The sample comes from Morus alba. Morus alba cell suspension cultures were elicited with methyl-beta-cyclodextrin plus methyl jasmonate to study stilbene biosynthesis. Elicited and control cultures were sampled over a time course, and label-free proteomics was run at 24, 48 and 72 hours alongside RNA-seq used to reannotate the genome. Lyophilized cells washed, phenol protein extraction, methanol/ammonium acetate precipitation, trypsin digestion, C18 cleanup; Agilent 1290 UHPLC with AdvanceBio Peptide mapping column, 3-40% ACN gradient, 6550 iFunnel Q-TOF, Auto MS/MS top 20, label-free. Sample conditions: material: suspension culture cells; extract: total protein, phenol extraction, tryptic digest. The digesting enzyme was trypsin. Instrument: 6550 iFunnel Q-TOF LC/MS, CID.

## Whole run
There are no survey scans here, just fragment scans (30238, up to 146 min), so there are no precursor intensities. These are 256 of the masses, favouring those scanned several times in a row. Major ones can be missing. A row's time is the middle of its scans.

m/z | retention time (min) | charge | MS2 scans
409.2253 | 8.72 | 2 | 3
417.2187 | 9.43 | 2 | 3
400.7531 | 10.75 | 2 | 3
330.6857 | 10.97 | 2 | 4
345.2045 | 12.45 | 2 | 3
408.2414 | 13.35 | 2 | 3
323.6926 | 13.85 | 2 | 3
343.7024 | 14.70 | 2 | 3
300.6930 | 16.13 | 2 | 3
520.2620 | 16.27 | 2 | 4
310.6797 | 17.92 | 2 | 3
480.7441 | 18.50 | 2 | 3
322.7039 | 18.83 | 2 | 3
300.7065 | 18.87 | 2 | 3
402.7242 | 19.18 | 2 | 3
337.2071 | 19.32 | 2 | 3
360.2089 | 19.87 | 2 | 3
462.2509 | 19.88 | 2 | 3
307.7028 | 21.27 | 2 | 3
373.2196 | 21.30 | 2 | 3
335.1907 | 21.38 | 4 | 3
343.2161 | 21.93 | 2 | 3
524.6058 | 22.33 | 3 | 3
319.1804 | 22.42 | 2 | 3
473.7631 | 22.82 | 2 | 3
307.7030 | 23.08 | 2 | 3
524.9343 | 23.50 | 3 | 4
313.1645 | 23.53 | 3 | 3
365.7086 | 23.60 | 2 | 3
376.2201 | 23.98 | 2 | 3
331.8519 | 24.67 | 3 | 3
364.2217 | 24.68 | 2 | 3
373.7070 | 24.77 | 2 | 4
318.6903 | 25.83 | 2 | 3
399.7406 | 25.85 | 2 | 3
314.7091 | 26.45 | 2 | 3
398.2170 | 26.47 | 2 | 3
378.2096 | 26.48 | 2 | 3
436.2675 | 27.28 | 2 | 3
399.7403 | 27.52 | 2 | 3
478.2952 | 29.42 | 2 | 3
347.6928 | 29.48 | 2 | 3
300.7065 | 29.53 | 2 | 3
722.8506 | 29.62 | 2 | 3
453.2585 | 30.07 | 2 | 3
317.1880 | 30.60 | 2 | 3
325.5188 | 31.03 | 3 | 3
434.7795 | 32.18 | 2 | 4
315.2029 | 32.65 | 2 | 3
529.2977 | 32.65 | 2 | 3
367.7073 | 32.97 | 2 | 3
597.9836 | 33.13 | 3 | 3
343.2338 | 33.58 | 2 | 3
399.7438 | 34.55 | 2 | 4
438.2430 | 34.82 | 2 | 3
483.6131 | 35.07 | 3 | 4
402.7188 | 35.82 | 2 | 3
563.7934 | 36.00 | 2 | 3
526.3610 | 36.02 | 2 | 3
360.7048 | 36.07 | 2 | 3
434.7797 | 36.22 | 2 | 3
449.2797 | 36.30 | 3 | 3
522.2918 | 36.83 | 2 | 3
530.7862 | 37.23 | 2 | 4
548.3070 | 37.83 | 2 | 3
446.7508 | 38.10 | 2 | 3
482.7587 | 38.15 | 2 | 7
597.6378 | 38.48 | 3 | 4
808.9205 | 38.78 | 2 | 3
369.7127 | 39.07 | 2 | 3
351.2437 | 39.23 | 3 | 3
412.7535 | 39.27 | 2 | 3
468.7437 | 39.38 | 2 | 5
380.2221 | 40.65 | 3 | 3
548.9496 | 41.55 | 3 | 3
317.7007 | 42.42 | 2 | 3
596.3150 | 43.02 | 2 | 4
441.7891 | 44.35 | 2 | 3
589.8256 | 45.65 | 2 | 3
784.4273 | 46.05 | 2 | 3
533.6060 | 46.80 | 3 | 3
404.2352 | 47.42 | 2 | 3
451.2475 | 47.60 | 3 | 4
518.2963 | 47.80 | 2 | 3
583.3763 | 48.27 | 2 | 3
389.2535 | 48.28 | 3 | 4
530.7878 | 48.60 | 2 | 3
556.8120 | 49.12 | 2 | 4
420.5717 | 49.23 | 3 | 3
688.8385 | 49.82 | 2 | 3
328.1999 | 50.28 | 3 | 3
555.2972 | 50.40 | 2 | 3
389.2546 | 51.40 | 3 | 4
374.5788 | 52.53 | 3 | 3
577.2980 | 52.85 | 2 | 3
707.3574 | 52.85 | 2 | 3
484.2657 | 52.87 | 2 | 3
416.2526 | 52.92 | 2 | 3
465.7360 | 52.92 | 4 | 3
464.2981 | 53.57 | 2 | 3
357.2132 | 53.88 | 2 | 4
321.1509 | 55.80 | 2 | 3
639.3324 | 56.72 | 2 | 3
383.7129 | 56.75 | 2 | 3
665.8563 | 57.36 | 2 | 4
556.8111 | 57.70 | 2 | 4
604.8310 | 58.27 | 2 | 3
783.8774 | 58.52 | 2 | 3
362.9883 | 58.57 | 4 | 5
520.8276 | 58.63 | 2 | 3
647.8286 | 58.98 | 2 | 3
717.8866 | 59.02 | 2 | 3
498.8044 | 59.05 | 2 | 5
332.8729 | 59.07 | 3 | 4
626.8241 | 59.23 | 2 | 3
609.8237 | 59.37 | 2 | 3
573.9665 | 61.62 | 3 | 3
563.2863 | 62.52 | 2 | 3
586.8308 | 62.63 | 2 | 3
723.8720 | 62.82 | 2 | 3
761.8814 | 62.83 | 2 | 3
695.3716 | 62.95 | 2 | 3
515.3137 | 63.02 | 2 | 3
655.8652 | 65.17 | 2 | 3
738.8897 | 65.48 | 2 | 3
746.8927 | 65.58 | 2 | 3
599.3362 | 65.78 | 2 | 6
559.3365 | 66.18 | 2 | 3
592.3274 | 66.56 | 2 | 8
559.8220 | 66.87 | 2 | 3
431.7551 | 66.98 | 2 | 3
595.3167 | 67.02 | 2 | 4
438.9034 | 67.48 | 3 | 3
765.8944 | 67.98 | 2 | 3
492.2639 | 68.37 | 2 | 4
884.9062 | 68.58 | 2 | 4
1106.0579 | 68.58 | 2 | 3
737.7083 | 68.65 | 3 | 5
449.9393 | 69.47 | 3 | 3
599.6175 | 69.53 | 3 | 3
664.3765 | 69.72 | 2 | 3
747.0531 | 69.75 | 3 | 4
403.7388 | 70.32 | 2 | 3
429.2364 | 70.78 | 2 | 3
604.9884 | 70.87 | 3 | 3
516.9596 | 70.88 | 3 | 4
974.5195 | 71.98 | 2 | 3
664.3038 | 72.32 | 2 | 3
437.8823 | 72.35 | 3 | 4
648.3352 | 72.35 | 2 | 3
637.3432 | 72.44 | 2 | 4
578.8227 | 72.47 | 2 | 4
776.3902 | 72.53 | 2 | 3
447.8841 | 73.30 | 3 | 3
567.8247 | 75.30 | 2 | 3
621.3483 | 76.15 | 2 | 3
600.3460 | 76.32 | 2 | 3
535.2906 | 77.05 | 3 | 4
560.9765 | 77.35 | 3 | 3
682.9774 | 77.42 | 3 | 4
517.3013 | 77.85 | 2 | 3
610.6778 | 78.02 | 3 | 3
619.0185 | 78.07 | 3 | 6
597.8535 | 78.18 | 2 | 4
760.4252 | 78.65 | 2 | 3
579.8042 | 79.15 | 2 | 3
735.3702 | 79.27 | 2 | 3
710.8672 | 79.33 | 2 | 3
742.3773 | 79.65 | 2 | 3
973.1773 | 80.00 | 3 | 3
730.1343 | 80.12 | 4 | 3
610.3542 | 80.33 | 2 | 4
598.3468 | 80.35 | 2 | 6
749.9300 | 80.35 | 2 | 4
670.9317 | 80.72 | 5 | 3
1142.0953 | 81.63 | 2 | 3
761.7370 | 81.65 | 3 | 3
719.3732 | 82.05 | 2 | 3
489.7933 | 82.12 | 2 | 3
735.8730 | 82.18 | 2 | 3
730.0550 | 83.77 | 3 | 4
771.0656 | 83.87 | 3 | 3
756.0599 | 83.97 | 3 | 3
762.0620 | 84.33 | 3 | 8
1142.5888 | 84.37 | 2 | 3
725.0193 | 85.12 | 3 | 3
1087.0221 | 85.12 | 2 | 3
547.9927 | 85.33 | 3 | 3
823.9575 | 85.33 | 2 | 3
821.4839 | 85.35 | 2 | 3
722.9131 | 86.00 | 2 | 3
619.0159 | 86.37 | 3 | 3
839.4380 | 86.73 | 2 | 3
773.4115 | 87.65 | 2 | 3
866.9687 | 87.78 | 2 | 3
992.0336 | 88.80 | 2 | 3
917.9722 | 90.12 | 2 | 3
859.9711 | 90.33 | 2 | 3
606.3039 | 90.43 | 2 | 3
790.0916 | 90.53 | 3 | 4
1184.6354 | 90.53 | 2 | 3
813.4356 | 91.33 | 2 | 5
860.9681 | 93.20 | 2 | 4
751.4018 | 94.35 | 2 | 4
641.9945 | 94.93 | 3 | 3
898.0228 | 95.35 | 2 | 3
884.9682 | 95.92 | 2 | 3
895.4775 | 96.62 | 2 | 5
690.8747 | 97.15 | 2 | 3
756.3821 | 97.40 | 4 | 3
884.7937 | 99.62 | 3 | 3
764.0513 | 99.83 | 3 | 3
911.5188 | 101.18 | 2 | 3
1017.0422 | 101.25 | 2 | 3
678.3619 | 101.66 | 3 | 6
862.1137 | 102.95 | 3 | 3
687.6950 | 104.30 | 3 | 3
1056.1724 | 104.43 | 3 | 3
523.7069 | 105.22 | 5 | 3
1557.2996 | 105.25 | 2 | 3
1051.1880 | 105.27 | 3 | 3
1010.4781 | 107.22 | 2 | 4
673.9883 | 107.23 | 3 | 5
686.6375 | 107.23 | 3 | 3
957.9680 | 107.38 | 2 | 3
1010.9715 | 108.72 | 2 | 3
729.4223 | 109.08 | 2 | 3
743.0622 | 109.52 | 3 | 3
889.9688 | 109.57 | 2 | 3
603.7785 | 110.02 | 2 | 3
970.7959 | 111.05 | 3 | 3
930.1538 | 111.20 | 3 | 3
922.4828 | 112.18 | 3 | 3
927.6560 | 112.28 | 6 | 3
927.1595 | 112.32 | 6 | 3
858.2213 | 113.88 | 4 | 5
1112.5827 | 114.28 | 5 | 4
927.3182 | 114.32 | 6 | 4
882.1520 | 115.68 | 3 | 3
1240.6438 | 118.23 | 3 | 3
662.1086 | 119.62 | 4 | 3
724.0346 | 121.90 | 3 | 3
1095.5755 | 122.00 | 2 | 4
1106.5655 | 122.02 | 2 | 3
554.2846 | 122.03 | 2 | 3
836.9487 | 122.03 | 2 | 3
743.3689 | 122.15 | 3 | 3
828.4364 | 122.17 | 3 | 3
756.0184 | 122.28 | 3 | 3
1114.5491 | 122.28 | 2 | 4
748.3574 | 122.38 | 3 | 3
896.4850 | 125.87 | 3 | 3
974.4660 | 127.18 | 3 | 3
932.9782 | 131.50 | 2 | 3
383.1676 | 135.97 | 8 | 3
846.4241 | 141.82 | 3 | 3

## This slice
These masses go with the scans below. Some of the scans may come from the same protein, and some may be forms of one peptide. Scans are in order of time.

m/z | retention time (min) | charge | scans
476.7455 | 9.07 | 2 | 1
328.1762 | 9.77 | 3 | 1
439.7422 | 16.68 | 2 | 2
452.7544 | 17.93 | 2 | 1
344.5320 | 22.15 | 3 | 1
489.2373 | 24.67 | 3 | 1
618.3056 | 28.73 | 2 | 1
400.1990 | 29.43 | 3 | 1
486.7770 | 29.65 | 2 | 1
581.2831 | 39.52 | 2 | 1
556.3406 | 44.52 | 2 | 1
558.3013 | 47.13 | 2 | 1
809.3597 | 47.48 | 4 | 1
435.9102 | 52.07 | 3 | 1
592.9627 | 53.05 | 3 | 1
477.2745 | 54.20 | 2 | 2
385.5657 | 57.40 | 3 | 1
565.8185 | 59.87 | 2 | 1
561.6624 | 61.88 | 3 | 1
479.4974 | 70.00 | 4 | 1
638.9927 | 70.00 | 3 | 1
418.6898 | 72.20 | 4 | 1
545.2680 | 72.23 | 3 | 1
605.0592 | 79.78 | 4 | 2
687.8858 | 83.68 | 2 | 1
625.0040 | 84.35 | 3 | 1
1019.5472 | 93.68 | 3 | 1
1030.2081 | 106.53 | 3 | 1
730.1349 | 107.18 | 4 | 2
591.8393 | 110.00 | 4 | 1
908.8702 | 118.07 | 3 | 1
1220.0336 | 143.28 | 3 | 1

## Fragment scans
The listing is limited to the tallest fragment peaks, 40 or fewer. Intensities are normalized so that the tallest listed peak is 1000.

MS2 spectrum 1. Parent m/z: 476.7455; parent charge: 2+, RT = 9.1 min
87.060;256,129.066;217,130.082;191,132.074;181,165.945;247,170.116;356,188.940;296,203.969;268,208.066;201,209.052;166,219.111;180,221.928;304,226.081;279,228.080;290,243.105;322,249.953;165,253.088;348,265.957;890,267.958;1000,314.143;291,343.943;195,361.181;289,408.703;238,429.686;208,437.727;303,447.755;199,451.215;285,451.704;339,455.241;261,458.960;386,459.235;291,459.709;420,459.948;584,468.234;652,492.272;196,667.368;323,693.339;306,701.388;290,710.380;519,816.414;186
Matched peaks: none made
Top candidate: unidentified

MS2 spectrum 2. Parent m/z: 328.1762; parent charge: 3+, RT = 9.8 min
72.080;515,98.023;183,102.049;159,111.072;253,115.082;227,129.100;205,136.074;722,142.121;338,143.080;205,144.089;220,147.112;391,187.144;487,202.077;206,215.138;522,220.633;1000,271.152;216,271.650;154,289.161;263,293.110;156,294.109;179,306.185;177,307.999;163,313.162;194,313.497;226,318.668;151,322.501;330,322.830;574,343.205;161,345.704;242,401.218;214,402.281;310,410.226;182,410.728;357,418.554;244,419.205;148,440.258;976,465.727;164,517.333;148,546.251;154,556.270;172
Matched peaks: imm(V) (72.080), y2-NH3 2+ (115.082), y1-H2O (129.100), imm(Y) (136.074), y1 (147.112), y4 2+ (220.633), y5 2+ (289.161), b2 (293.110), precursor-NH3 3+ (322.501), y6 2+ (345.704), y7-H2O 2+ (401.218), y7 2+ (410.226), y4 (440.258)
Top candidate: YELHHGVK
Posterior probability: 98%
Protein: Chaperone protein (L484_013650, W9QX74, Morus notabilis)

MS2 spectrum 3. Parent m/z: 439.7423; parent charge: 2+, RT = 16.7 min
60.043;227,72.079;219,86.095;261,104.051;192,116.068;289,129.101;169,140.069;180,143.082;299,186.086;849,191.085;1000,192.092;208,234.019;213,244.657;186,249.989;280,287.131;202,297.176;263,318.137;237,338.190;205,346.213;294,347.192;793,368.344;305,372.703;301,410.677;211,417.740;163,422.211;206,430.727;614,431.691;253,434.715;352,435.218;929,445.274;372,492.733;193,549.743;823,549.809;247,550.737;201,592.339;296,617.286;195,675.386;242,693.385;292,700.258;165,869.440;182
Matched peaks: imm(V) (72.079), y1-H2O (129.101), b2 (186.086), b3 (287.131), y6-H2O 2+ (338.190), y6 2+ (347.192), precursor-H2O 2+ (430.727), y4 (445.274), y5 (592.339), y6 (693.385)
Top candidate: ANTFVAQK
Posterior probability: 98%
Protein: Malate dehydrogenase (L484_015952, W9QNR6, Morus notabilis)

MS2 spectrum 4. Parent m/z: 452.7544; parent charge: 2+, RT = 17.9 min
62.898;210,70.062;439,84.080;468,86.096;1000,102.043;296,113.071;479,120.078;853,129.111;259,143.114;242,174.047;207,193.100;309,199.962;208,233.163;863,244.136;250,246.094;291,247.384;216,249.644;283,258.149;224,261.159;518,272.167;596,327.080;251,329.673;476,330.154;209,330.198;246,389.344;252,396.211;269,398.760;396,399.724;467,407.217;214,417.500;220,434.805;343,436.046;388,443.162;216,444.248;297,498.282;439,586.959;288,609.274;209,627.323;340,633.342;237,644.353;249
Matched peaks: imm(P) (70.062), imm(L/I) (86.096), a2 (233.163), y4-NH3 2+ (249.644), b2 (261.159), y2 (272.167), y6 2+ (396.211), precursor-NH3 2+ (444.248), y4-NH3 (498.282), y5-NH3 (627.323), b5 (633.342), y5 (644.353)
Top candidate: LFESRPR
Posterior probability: 80%
Protein: glutathione transferase (L484_009075, W9QWQ9, Morus notabilis), if the peptide is right

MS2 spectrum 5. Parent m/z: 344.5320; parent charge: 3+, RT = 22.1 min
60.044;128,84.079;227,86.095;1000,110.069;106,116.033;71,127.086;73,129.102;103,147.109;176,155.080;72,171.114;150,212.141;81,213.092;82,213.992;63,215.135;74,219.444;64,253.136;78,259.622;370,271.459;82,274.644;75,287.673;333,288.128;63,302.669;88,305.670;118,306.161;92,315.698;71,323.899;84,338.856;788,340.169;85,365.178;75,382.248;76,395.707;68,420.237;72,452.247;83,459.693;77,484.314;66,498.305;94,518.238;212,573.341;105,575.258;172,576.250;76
Matched peaks: imm(L/I) (86.095), imm(H) (110.069), y1-H2O (129.102), y4 2+ (274.644), precursor-NH3 3+ (338.856), y6 2+ (395.707), y7 2+ (452.247), b4 (484.314)
Top candidate: KIELHYTK
Posterior probability: 80%
Protein: Chaperone protein (L484_013650, W9QX74, Morus notabilis), if the peptide is right

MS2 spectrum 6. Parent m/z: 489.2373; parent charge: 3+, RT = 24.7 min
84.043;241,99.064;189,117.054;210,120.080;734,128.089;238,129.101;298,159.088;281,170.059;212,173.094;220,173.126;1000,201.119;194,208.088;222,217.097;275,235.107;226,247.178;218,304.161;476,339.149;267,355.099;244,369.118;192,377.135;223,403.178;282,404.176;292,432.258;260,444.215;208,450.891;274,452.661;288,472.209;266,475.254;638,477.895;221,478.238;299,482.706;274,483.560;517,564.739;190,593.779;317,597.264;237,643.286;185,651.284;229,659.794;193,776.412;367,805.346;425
Matched peaks: none made
Top candidate: not identified

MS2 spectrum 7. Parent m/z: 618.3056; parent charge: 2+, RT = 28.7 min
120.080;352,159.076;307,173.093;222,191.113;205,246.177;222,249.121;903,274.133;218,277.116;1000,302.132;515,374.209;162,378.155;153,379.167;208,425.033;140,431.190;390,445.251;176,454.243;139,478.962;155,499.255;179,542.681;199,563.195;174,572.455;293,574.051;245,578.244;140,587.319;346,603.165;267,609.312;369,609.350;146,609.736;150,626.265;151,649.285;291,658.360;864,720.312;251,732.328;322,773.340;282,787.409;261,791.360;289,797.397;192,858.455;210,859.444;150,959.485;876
Matched peaks: imm(F) (120.080), TA internal (173.093), a2 (249.121), b2 (277.116), ETA internal (302.132), y3 (374.209), b4-H2O (431.190), y4 (445.251), y5-NH3 (499.255), b5 (578.244), y6 (587.319), b6 (649.285), y7 (658.360), b7 (720.312), b8-H2O (773.340), y8 (787.409), b8 (791.360), y9 (858.455), y10 (959.485)
Top candidate: FETAEAAAAAQR
Posterior probability: 99%
Protein: RNA-binding protein 39 (L484_016527, W9QGD1, Morus notabilis)

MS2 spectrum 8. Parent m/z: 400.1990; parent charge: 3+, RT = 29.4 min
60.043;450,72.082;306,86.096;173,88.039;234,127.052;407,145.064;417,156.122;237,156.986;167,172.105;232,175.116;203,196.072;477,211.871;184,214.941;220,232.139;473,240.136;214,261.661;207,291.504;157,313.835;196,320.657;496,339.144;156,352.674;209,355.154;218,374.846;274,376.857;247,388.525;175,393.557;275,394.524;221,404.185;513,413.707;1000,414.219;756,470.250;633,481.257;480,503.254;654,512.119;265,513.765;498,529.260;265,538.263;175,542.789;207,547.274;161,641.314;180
Matched peaks: imm(S) (60.043), imm(V) (72.082), imm(L/I) (86.096), a1 (88.039), y1 (175.116), y2 (232.139), y9 3+ (313.835), y6 2+ (320.657), b4-H2O (355.154), precursor-NH3 3+ (394.524), y4 (404.185), y8 2+ (413.707), y9 2+ (470.250), y5 (503.254), y10 2+ (513.765)
Top candidate: DGSLSVHVGDGR
Posterior probability: 99%
Protein: protein-L-isoaspartate(D-aspartate) O-methyltransferase (L484_018948, W9RSM5, Morus notabilis)

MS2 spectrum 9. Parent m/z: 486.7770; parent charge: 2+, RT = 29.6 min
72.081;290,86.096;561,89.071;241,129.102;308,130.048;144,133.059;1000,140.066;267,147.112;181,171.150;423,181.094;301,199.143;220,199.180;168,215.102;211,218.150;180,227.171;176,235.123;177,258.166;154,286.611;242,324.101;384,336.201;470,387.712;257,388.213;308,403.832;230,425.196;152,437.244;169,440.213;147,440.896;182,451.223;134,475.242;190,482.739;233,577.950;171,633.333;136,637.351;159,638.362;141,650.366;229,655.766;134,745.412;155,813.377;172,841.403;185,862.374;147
Matched peaks: imm(V) (72.081), imm(L/I) (86.096), y1-H2O (129.102), y1 (147.112), a2 (171.150), b2 (199.143), b3 (336.201), y6 2+ (387.712), y7 2+ (437.244), y5 (637.351)
Top candidate: VVHIYVDK
Posterior probability: 95%
Protein: RNA-binding protein 39 (L484_016527, W9QGD1, Morus notabilis)

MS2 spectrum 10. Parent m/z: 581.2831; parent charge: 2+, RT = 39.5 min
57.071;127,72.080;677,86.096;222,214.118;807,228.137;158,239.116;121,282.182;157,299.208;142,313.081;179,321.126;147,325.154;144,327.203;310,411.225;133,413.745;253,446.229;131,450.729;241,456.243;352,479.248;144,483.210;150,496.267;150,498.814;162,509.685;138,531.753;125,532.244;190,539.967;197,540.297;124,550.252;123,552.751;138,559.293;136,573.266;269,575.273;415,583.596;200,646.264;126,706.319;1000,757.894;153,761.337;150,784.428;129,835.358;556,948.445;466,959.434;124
Matched peaks: imm(V) (72.080), imm(L/I) (86.096), b2 (214.118), a3 (299.208), b3 (327.203), y4 (446.229), b4 (456.243), y9 2+ (531.753), y5 (575.273), y6 (706.319), y7 (835.358), y8 (948.445)
Top candidate: VNLEMEAAER
Posterior probability: 99%
Protein: Chaperone protein (L484_013650, W9QX74, Morus notabilis)

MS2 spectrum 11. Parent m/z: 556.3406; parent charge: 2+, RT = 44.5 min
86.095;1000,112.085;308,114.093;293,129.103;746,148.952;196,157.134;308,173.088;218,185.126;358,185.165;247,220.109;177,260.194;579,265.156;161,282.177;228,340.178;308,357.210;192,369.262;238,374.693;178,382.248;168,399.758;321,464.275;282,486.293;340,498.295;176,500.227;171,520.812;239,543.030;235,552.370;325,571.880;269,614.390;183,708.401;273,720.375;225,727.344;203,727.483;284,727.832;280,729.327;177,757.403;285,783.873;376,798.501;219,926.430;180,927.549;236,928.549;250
Matched peaks: imm(L/I) (86.095), y1-H2O (129.103), a2 (157.134), b2 (185.126), y2 (260.194), y7 2+ (399.758), y8 2+ (464.275), y4 (486.293), b5 (498.295), y9 2+ (520.812), y5 (614.390), y6 (727.483), y7 (798.501), y8 (927.549), y8 isotope (928.549)
Top candidate: ALEALKPELK
Posterior probability: 99%
Protein: Malate dehydrogenase (L484_015952, W9QNR6, Morus notabilis)

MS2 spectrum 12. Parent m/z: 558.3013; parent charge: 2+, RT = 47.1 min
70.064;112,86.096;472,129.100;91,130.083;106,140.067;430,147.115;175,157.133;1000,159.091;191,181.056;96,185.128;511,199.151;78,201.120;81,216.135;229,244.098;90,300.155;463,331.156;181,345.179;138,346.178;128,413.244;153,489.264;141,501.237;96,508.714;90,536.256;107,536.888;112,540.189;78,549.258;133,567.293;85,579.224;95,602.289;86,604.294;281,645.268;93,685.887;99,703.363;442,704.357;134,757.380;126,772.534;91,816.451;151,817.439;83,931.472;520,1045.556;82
Matched peaks: imm(L/I) (86.096), y1 (147.115), a2 (157.133), b2 (185.128), y2-NH3 (201.120), b3 (300.155), b4 (413.244), y5 (489.264), y6 (604.294), y7 (703.363), y8 (816.451), y9 (931.472)
Top candidate: AIDLVDEAAAK
Posterior probability: 99%
Protein: Chaperone protein (L484_013650, W9QX74, Morus notabilis)

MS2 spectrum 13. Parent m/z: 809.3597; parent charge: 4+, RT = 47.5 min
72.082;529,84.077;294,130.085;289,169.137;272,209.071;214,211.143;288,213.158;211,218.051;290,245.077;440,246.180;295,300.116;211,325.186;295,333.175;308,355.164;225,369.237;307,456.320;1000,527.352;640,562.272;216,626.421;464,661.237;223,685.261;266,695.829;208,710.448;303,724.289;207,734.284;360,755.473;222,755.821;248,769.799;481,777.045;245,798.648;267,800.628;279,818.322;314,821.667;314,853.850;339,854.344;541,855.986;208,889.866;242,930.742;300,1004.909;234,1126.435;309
Matched peaks: imm(V) (72.082), y1-NH3 (130.085), PI internal (211.143), IV internal (213.158), ED internal (245.077), y2 (246.180), y7-NH3 2+ (369.237), y4 (456.320), y5 (527.352), y6 (626.421), b12 2+ (734.284), b13 2+ (769.799), b14 2+ (818.322), b15 2+ (853.850), b15 2+ isotope (854.344), b20 2+ (1126.435)
Top candidate: (+42.01)-SSNDPEHREEEDAPAADDEDTGAQVAPIVK
Posterior probability: 90%
Protein: Ran-binding protein 1-b-like protein (L484_007590, W9RUR3, Morus notabilis)

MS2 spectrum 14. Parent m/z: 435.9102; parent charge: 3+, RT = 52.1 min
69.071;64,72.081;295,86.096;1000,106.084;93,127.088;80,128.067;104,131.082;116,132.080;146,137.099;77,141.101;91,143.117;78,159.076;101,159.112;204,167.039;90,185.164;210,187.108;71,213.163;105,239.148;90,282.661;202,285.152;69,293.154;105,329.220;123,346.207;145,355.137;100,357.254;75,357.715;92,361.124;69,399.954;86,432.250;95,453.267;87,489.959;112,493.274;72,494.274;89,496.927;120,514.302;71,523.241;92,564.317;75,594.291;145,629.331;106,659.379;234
Matched peaks: imm(L/I) (86.096), a2 (131.082), b2 (159.076), y5 2+ (282.661), y3 (346.207), y8 2+ (453.267), y4 (493.274), y5 (564.317), b6 (629.331)
Top candidate: ASIEK(+43.01)GIAFAQK
Posterior probability: 85%
Protein: Malate dehydrogenase (L484_015952, W9QNR6, Morus notabilis)

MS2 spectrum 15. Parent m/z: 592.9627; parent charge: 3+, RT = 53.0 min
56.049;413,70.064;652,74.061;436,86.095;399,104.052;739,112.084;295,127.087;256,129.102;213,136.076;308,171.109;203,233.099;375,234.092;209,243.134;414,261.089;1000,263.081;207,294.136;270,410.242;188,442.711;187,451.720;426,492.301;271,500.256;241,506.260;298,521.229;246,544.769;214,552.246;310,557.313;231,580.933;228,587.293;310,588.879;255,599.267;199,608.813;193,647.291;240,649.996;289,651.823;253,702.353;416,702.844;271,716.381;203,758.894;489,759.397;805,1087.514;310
Matched peaks: imm(P) (70.064), imm(T) (74.061), imm(L/I) (86.095), imm(M) (104.052), a2 (233.099), b2 (261.089), y13 3+ (506.260), precursor-NH3 3+ (587.293), y5 (647.291), y11 2+ (651.823), y12 2+ (702.353), y13 2+ (758.894), y13 2+ isotope (759.397), y9 (1087.514)
Top candidate: MEITSKPTELDEIDR
Posterior probability: 90%
Protein: Chaperone protein (L484_013650, W9QX74, Morus notabilis)

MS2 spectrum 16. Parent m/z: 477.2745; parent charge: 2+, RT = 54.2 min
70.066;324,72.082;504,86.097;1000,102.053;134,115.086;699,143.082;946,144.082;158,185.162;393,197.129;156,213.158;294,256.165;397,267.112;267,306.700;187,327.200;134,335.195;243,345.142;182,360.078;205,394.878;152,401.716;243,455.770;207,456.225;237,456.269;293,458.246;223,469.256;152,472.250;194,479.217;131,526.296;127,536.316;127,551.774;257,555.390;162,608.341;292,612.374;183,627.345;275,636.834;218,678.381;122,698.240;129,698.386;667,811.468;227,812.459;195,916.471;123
Matched peaks: imm(V) (72.082), imm(L/I) (86.097), a1 (115.086), b1 (143.082), b2 (256.165), b3 (327.200), y4 (526.296), y5 (627.345), b6 (678.381), y6 (698.386), y7 (811.468)
Top candidate: (+43.01)-VLATLHEK
Posterior probability: 85%
Protein: glutathione transferase (L484_009075, W9QWQ9, Morus notabilis)

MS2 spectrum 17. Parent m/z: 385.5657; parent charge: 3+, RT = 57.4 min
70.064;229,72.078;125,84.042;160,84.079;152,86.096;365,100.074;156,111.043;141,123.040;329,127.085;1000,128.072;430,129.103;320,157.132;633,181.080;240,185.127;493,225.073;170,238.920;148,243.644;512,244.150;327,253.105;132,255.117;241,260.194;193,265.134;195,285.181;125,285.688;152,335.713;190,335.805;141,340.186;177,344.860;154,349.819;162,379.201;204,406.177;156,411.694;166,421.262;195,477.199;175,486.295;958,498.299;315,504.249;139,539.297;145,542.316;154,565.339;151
Relative to scan 11, this peptide measures about 43.01 Da heavier. Shared peaks include that scan's b2, b5, y2 and y4. Shifted by that mass, divided by the ion's charge: that scan's y7 2+ to 421.262, y9 2+ to 542.316.
Matched peaks: imm(P) (70.064), imm(K-NH3) (84.079), imm(L/I) (86.096), y1-H2O (129.103), a2 (157.132), b2 (185.127), y2 (260.194), PEL internal (340.186), y7 2+ (421.262), y4 (486.295), b5 (498.299), y9 2+ (542.316)
Top candidate: ALEALK(+43.01)PELK
Posterior probability: 85%
Protein: Malate dehydrogenase (L484_015952, W9QNR6, Morus notabilis)

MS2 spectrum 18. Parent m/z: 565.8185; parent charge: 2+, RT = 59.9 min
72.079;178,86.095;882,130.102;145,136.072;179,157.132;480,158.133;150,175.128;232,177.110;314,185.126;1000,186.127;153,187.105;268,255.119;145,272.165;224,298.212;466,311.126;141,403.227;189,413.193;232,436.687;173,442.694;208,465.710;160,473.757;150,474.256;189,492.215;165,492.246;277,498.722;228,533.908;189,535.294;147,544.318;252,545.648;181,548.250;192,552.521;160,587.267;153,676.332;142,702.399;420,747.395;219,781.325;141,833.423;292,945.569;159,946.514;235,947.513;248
Matched peaks: imm(L/I) (86.095), a2 (157.132), a2 isotope (158.133), b2 (185.126), b3 (298.212), y3 (403.227), y7 2+ (473.757), y5 (702.399), y6 (833.423), y7 (946.514), y7 isotope (947.513)
Top candidate: ALLMQK(+43.01)LDR
Posterior probability: 80%
Protein: RNA-binding protein 39 (L484_016527, W9QGD1, Morus notabilis), if the peptide is right

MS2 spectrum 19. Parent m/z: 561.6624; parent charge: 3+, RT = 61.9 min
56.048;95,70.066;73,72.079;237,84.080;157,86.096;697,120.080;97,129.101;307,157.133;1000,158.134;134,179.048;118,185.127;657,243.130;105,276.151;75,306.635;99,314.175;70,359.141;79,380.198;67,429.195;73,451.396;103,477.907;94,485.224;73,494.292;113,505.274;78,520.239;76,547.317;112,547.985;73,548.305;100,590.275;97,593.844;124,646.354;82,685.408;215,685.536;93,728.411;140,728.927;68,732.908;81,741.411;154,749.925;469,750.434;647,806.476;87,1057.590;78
Matched peaks: imm(P) (70.066), imm(K-NH3) (84.080), imm(L/I) (86.096), y1-H2O (129.101), a2 (157.133), a2 isotope (158.134), b2 (185.127), y2 (276.151), b3 (314.175), y5 (547.317), y12 2+ (685.408), y13-NH3 2+ (741.411), y13 2+ (749.925), y14 2+ (806.476), y9 (1057.590)
Top candidate: ALEALKPELK(+43.01)ASIEK
Posterior probability: 35%
Protein: Malate dehydrogenase (L484_015952, W9QNR6, Morus notabilis), if the peptide is right

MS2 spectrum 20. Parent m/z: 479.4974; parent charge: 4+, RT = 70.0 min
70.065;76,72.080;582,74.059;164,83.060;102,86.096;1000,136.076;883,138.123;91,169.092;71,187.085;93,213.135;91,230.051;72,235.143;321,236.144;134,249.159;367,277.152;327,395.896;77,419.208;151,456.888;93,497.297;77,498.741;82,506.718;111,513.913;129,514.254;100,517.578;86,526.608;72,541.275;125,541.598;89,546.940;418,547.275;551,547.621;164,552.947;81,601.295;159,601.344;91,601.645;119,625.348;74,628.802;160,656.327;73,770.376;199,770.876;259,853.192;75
Matched peaks: imm(V) (72.080), imm(T) (74.059), imm(L/I) (86.096), imm(Y) (136.076), y3 2+ (213.135), a2 (249.159), b2 (277.152), y10 3+ (419.208), y13 3+ (513.913), y14 3+ (546.940), y14 3+ isotope (547.275), y15 3+ (601.295), y5 (625.348), y13 2+ (770.376), y13 2+ isotope (770.876)
Top candidate: LYVGNLHFNMTEAHLR
Posterior probability: 90%
Protein: RNA-binding protein 39 (L484_016527, W9QGD1, Morus notabilis)

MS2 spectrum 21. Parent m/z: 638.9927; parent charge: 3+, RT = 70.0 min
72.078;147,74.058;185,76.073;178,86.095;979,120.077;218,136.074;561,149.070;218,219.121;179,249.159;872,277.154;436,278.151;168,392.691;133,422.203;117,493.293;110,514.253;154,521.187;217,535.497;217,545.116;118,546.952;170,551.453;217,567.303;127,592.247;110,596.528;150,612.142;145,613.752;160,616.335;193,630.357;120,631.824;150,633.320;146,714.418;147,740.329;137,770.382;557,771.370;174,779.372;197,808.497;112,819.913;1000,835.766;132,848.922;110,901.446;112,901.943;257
Matched peaks: imm(V) (72.078), imm(L/I) (86.095), imm(Y) (136.074), a2 (249.159), b2 (277.154), precursor-NH3 3+ (633.320), y13 2+ (770.382), y14 2+ (819.913), y15 2+ (901.446)
Top candidate: LYVGNLHFNMTEAHLR
Posterior probability: 60%
Protein: RNA-binding protein 39 (L484_016527, W9QGD1, Morus notabilis), if the peptide is right

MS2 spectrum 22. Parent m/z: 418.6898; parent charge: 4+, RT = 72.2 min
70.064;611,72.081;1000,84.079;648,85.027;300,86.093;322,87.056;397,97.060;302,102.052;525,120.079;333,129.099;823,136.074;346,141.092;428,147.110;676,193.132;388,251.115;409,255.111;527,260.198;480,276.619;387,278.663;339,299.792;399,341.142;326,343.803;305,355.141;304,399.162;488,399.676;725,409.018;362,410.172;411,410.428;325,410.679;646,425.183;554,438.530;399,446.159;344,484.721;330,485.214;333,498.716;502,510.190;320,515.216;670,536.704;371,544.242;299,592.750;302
Matched peaks: imm(P) (70.064), imm(V) (72.081), a1 (87.056), imm(F) (120.079), y1 (147.110), y2 (260.198), b4-NH3 (399.162), y9 2+ (515.216), b5 (544.242)
Top candidate: NPFGQVPAFEDGDLK, carrying a calcium ion in place of two protons (+37.947 Da) at an undetermined site
Posterior probability: 35%
Protein: glutathione transferase (L484_009075, W9QWQ9, Morus notabilis), if the peptide is right

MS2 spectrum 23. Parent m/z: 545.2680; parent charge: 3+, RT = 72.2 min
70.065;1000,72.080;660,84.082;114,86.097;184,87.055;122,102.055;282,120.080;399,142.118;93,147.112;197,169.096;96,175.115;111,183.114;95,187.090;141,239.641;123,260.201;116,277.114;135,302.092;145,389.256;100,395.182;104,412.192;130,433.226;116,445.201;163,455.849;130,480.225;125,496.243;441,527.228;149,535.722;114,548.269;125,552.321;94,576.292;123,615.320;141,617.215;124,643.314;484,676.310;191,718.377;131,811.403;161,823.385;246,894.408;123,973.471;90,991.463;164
Matched peaks: imm(P) (70.065), imm(V) (72.080), imm(L/I) (86.097), a1 (87.055), imm(E) (102.055), imm(F) (120.080), y1 (147.112), PA internal (169.096), y2 (260.201), FE internal (277.114), y7 2+ (412.192), y9 2+ (496.243), b5-NH3 (527.228), a6 (615.320), b6 (643.314), y6 (676.310), b8 (811.403), y7 (823.385), y8 (894.408), y9-H2O (973.471), y9 (991.463)
Top candidate: NPFGQVPAFEDGDLK
Posterior probability: 90%
Protein: glutathione transferase (L484_009075, W9QWQ9, Morus notabilis)

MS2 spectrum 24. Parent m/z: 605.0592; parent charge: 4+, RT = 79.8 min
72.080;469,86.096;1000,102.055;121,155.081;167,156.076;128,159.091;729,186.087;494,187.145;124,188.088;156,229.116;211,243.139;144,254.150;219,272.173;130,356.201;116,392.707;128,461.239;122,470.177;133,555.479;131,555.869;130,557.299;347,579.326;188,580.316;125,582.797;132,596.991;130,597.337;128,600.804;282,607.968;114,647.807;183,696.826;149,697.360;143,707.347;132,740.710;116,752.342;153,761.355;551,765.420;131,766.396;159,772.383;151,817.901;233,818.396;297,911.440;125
Matched peaks: imm(V) (72.080), imm(L/I) (86.096), imm(E) (102.055), imm(W) (159.091), AN internal (186.087), EV internal (229.116), y5 (557.299), b6-H2O (579.326), b6-NH3 (580.316), b6 (597.337), precursor-NH3 4+ (600.804), y12 2+ (696.826), y13-H2O 2+ (752.342), y13 2+ (761.355), b7-NH3 (766.396), y14 2+ (817.901), y14 2+ isotope (818.396)
Top candidate: QAVANLWIEVEAHHFDPNAQK
Posterior probability: 90%
Protein: glutathione transferase (L484_009075, W9QWQ9, Morus notabilis)

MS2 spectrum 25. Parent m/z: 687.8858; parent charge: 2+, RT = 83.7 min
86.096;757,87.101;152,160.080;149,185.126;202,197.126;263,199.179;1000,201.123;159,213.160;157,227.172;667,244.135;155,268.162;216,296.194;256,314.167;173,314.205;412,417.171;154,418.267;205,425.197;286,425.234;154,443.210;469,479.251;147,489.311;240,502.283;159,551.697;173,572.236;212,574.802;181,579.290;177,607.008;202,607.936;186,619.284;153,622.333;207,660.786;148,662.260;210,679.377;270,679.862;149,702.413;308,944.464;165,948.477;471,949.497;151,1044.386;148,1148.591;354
Matched peaks: imm(L/I) (86.096), imm(L/I) isotope (87.101), a2 (199.179), y2-NH3 (201.123), LV internal (213.160), b2 (227.172), b3-H2O (296.194), b3 (314.205), y12 2+ (574.802), y13-H2O 2+ (622.333), precursor-NH3 2+ (679.377), y8 (702.413), y10 (948.477), y12 (1148.591)
Top candidate: LISLDMGSLVAGAK
Posterior probability: 90%
Protein: Chaperone protein (L484_013650, W9QX74, Morus notabilis)

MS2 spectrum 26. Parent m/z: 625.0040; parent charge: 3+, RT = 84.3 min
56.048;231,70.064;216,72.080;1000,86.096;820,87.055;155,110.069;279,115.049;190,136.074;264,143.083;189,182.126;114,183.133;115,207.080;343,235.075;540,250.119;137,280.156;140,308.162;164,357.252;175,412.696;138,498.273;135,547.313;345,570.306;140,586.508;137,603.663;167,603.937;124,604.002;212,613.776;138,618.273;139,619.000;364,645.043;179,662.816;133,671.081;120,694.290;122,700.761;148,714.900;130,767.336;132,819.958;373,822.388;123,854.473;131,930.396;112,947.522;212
Matched peaks: imm(P) (70.064), imm(V) (72.080), imm(L/I) (86.096), imm(N) (87.055), imm(H) (110.069), imm(Y) (136.074), a2 (207.080), b2 (235.075), precursor-H2O 3+ (619.000), y13 2+ (714.900), y15 2+ (819.958), y16-H2O 2+ (854.473)
Top candidate: M(+15.99)SPLVSALHLYDVANVK
Posterior probability: 60%
Protein: Malate dehydrogenase (L484_015952, W9QNR6, Morus notabilis), if the peptide is right

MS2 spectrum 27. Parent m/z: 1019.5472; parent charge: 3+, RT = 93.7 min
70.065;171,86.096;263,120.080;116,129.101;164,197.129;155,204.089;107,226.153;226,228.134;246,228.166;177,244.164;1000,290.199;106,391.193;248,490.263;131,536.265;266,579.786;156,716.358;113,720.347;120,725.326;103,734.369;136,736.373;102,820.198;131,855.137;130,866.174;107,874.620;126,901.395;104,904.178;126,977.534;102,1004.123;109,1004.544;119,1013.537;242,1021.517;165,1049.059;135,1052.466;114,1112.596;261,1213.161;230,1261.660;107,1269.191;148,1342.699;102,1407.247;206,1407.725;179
Matched peaks: imm(P) (70.065), imm(L/I) (86.096), y1-H2O (129.101), PV internal (197.129), y2-H2O (226.153), b2 (228.134), y2 (244.164), b3 (391.193), y4 (536.265), y10 2+ (579.786), b6-H2O (716.358), b6 (734.369), precursor-H2O 3+ (1013.537), y9 (1021.517), y20 2+ (1112.596), y23 2+ (1269.191), b24 2+ (1342.699), b25 2+ (1407.247)
Top candidate: LNYELTVKPVILGLETDHSVVAEYEPK
Posterior probability: 90%
Protein: glutathione transferase (L484_009075, W9QWQ9, Morus notabilis)

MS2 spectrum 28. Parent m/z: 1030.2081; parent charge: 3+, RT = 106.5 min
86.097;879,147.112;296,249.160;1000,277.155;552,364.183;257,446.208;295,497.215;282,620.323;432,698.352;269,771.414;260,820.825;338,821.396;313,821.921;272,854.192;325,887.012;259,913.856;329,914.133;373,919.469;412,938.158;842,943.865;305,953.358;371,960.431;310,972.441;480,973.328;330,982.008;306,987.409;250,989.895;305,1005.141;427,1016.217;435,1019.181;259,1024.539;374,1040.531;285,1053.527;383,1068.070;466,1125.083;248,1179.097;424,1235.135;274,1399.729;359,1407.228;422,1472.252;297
Matched peaks: none made
Top candidate: unknown

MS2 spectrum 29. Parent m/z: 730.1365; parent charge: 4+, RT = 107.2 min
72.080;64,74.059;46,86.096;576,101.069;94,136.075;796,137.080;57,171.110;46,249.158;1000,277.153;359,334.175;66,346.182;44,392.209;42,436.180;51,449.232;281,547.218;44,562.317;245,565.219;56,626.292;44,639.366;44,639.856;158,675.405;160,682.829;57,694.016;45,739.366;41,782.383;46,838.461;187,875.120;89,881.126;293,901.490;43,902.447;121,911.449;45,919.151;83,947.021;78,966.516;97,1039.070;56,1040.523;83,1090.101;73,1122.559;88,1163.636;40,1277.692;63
Matched peaks: y1 2+ (74.059), imm(L/I) (86.096), imm(Q) (101.069), imm(Y) (136.075), LG internal (171.110), a2 (249.158), b2 (277.153), b3 (334.175), y4 (392.209), y5 (449.232), y6 (562.317), y12 2+ (639.366), y7 (675.405), b19 3+ (694.016), y8 (838.461), y25 3+ (881.126), y17 2+ (947.021), y9 (966.516), y19 2+ (1039.070), b19 2+ (1040.523), y11-NH3 (1163.636), y12 (1277.692)
Top candidate: YLGGDSFTLADLHHLPTIQYLLGSSAK
Posterior probability: 90%
Protein: glutathione transferase (L484_009075, W9QWQ9, Morus notabilis)

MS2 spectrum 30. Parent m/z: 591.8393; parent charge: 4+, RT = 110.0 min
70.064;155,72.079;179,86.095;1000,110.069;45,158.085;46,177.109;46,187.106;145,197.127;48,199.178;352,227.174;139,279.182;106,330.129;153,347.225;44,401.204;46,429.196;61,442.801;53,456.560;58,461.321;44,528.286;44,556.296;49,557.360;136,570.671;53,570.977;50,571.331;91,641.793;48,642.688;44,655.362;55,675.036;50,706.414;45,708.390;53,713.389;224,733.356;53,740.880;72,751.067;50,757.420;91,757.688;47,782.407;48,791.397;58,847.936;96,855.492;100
Matched peaks: none made
Top candidate: unknown

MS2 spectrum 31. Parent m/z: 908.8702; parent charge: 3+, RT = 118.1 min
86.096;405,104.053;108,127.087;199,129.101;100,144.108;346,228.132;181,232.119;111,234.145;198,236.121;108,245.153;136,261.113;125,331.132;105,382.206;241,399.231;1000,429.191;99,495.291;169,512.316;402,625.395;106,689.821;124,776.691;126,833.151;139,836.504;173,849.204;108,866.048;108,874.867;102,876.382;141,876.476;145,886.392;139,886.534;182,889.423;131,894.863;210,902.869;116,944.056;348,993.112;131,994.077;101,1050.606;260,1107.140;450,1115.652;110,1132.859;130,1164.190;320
Matched peaks: imm(L/I) (86.096), y1-H2O (129.101), b2 (228.132), y2 (234.145), b3-NH3 (382.206), b3 (399.231), DVDV internal (429.191), b4-NH3 (495.291), b4 (512.316), b5 (625.395), y24 3+ (833.151), y17 2+ (836.504), precursor-H2O 3+ (902.869), y21 2+ (1050.606), y22 2+ (1107.140)
Top candidate: NLK(+43.01)LIDVDVPVVGGHAGITILPLLSK
Posterior probability: 40%
Protein: Malate dehydrogenase (L484_015952, W9QNR6, Morus notabilis), if the peptide is right

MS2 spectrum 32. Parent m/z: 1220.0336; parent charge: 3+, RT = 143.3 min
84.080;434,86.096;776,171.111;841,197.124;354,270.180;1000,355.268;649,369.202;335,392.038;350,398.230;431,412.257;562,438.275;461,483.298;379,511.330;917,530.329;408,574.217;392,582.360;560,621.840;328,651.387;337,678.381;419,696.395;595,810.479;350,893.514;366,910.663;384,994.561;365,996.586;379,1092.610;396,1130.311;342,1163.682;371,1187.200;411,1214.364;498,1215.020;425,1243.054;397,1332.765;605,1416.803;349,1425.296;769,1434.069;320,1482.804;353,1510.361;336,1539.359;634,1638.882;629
Matched peaks: none made
Top candidate: no peptide assigned

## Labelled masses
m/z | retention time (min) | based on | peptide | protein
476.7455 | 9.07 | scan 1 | unassigned | -
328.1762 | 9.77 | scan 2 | YELHHGVK | Chaperone protein (W9QX74)
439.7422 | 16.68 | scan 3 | ANTFVAQK | Malate dehydrogenase (W9QNR6)
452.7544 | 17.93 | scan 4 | LFESRPR (uncertain) | glutathione transferase (W9QWQ9), if the peptide is right
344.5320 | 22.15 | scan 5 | KIELHYTK (uncertain) | Chaperone protein (W9QX74), if the peptide is right
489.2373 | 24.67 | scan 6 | unassigned | -
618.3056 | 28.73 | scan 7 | FETAEAAAAAQR | RNA-binding protein 39 (W9QGD1)
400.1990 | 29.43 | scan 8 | DGSLSVHVGDGR | protein-L-isoaspartate(D-aspartate) O-methyltransferase (W9RSM5)
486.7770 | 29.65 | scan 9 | VVHIYVDK | RNA-binding protein 39 (W9QGD1)
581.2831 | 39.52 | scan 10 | VNLEMEAAER | Chaperone protein (W9QX74)
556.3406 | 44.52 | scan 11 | ALEALKPELK | Malate dehydrogenase (W9QNR6)
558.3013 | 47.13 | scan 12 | AIDLVDEAAAK | Chaperone protein (W9QX74)
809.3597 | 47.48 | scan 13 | (+42.01)-SSNDPEHREEEDAPAADDEDTGAQVAPIVK | Ran-binding protein 1-b-like protein (W9RUR3)
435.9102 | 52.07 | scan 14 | ASIEK(+43.01)GIAFAQK | Malate dehydrogenase (W9QNR6)
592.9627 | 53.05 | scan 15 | MEITSKPTELDEIDR | Chaperone protein (W9QX74)
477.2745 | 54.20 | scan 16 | (+43.01)-VLATLHEK | glutathione transferase (W9QWQ9)
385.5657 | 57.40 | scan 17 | ALEALK(+43.01)PELK | Malate dehydrogenase (W9QNR6)
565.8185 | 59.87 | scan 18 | ALLMQK(+43.01)LDR (uncertain) | RNA-binding protein 39 (W9QGD1), if the peptide is right
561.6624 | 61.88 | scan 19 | ALEALKPELK(+43.01)ASIEK (only a guess) | Malate dehydrogenase (W9QNR6), if the peptide is right
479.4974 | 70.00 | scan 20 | LYVGNLHFNMTEAHLR | RNA-binding protein 39 (W9QGD1)
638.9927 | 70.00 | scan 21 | LYVGNLHFNMTEAHLR (uncertain) | RNA-binding protein 39 (W9QGD1), if the peptide is right
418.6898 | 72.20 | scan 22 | NPFGQVPAFEDGDLK, carrying a calcium ion in place of two protons (+37.947 Da) at an undetermined site (only a guess) | glutathione transferase (W9QWQ9), if the peptide is right
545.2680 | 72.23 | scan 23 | NPFGQVPAFEDGDLK | glutathione transferase (W9QWQ9)
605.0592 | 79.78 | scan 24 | QAVANLWIEVEAHHFDPNAQK | glutathione transferase (W9QWQ9)
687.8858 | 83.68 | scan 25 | LISLDMGSLVAGAK | Chaperone protein (W9QX74)
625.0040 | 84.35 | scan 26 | M(+15.99)SPLVSALHLYDVANVK (uncertain) | Malate dehydrogenase (W9QNR6), if the peptide is right
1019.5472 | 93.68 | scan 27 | LNYELTVKPVILGLETDHSVVAEYEPK | glutathione transferase (W9QWQ9)
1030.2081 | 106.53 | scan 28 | unassigned | -
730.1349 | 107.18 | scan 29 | YLGGDSFTLADLHHLPTIQYLLGSSAK | glutathione transferase (W9QWQ9)
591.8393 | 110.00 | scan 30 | unassigned | -
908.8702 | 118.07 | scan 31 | NLK(+43.01)LIDVDVPVVGGHAGITILPLLSK (only a guess) | Malate dehydrogenase (W9QNR6), if the peptide is right
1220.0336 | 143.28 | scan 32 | unassigned | -

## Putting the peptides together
- Scans 2, 10, 12, 15 and 25: 5 peptides of Chaperone protein (L484_013650, W9QX74, Morus notabilis). These scans cover residues 333-346, 453-460, 486-496, 499-513 and 578-587 of its 985 residues. Scan 5 may belong here too.
- Scans 3, 11, 14 and 17: 3 peptides of Malate dehydrogenase (L484_015952, W9QNR6, Morus notabilis). These scans cover residues 230-237 and 370-391 of its 396 residues. Scans 19, 26 and 31 may belong here too.
- Scans 7, 9 and 20: 3 peptides of RNA-binding protein 39 (L484_016527, W9QGD1, Morus notabilis). These scans cover residues 315-330, 519-526 and 536-547 of its 773 residues. Scans 18 and 21 may belong here too.
- Scans 16, 23, 24, 27 and 29: 5 peptides of glutathione transferase (L484_009075, W9QWQ9, Morus notabilis). These scans cover residues 18-25, 50-64, 94-141 and 158-184 of its 223 residues. Scans 4 and 22 may belong here too.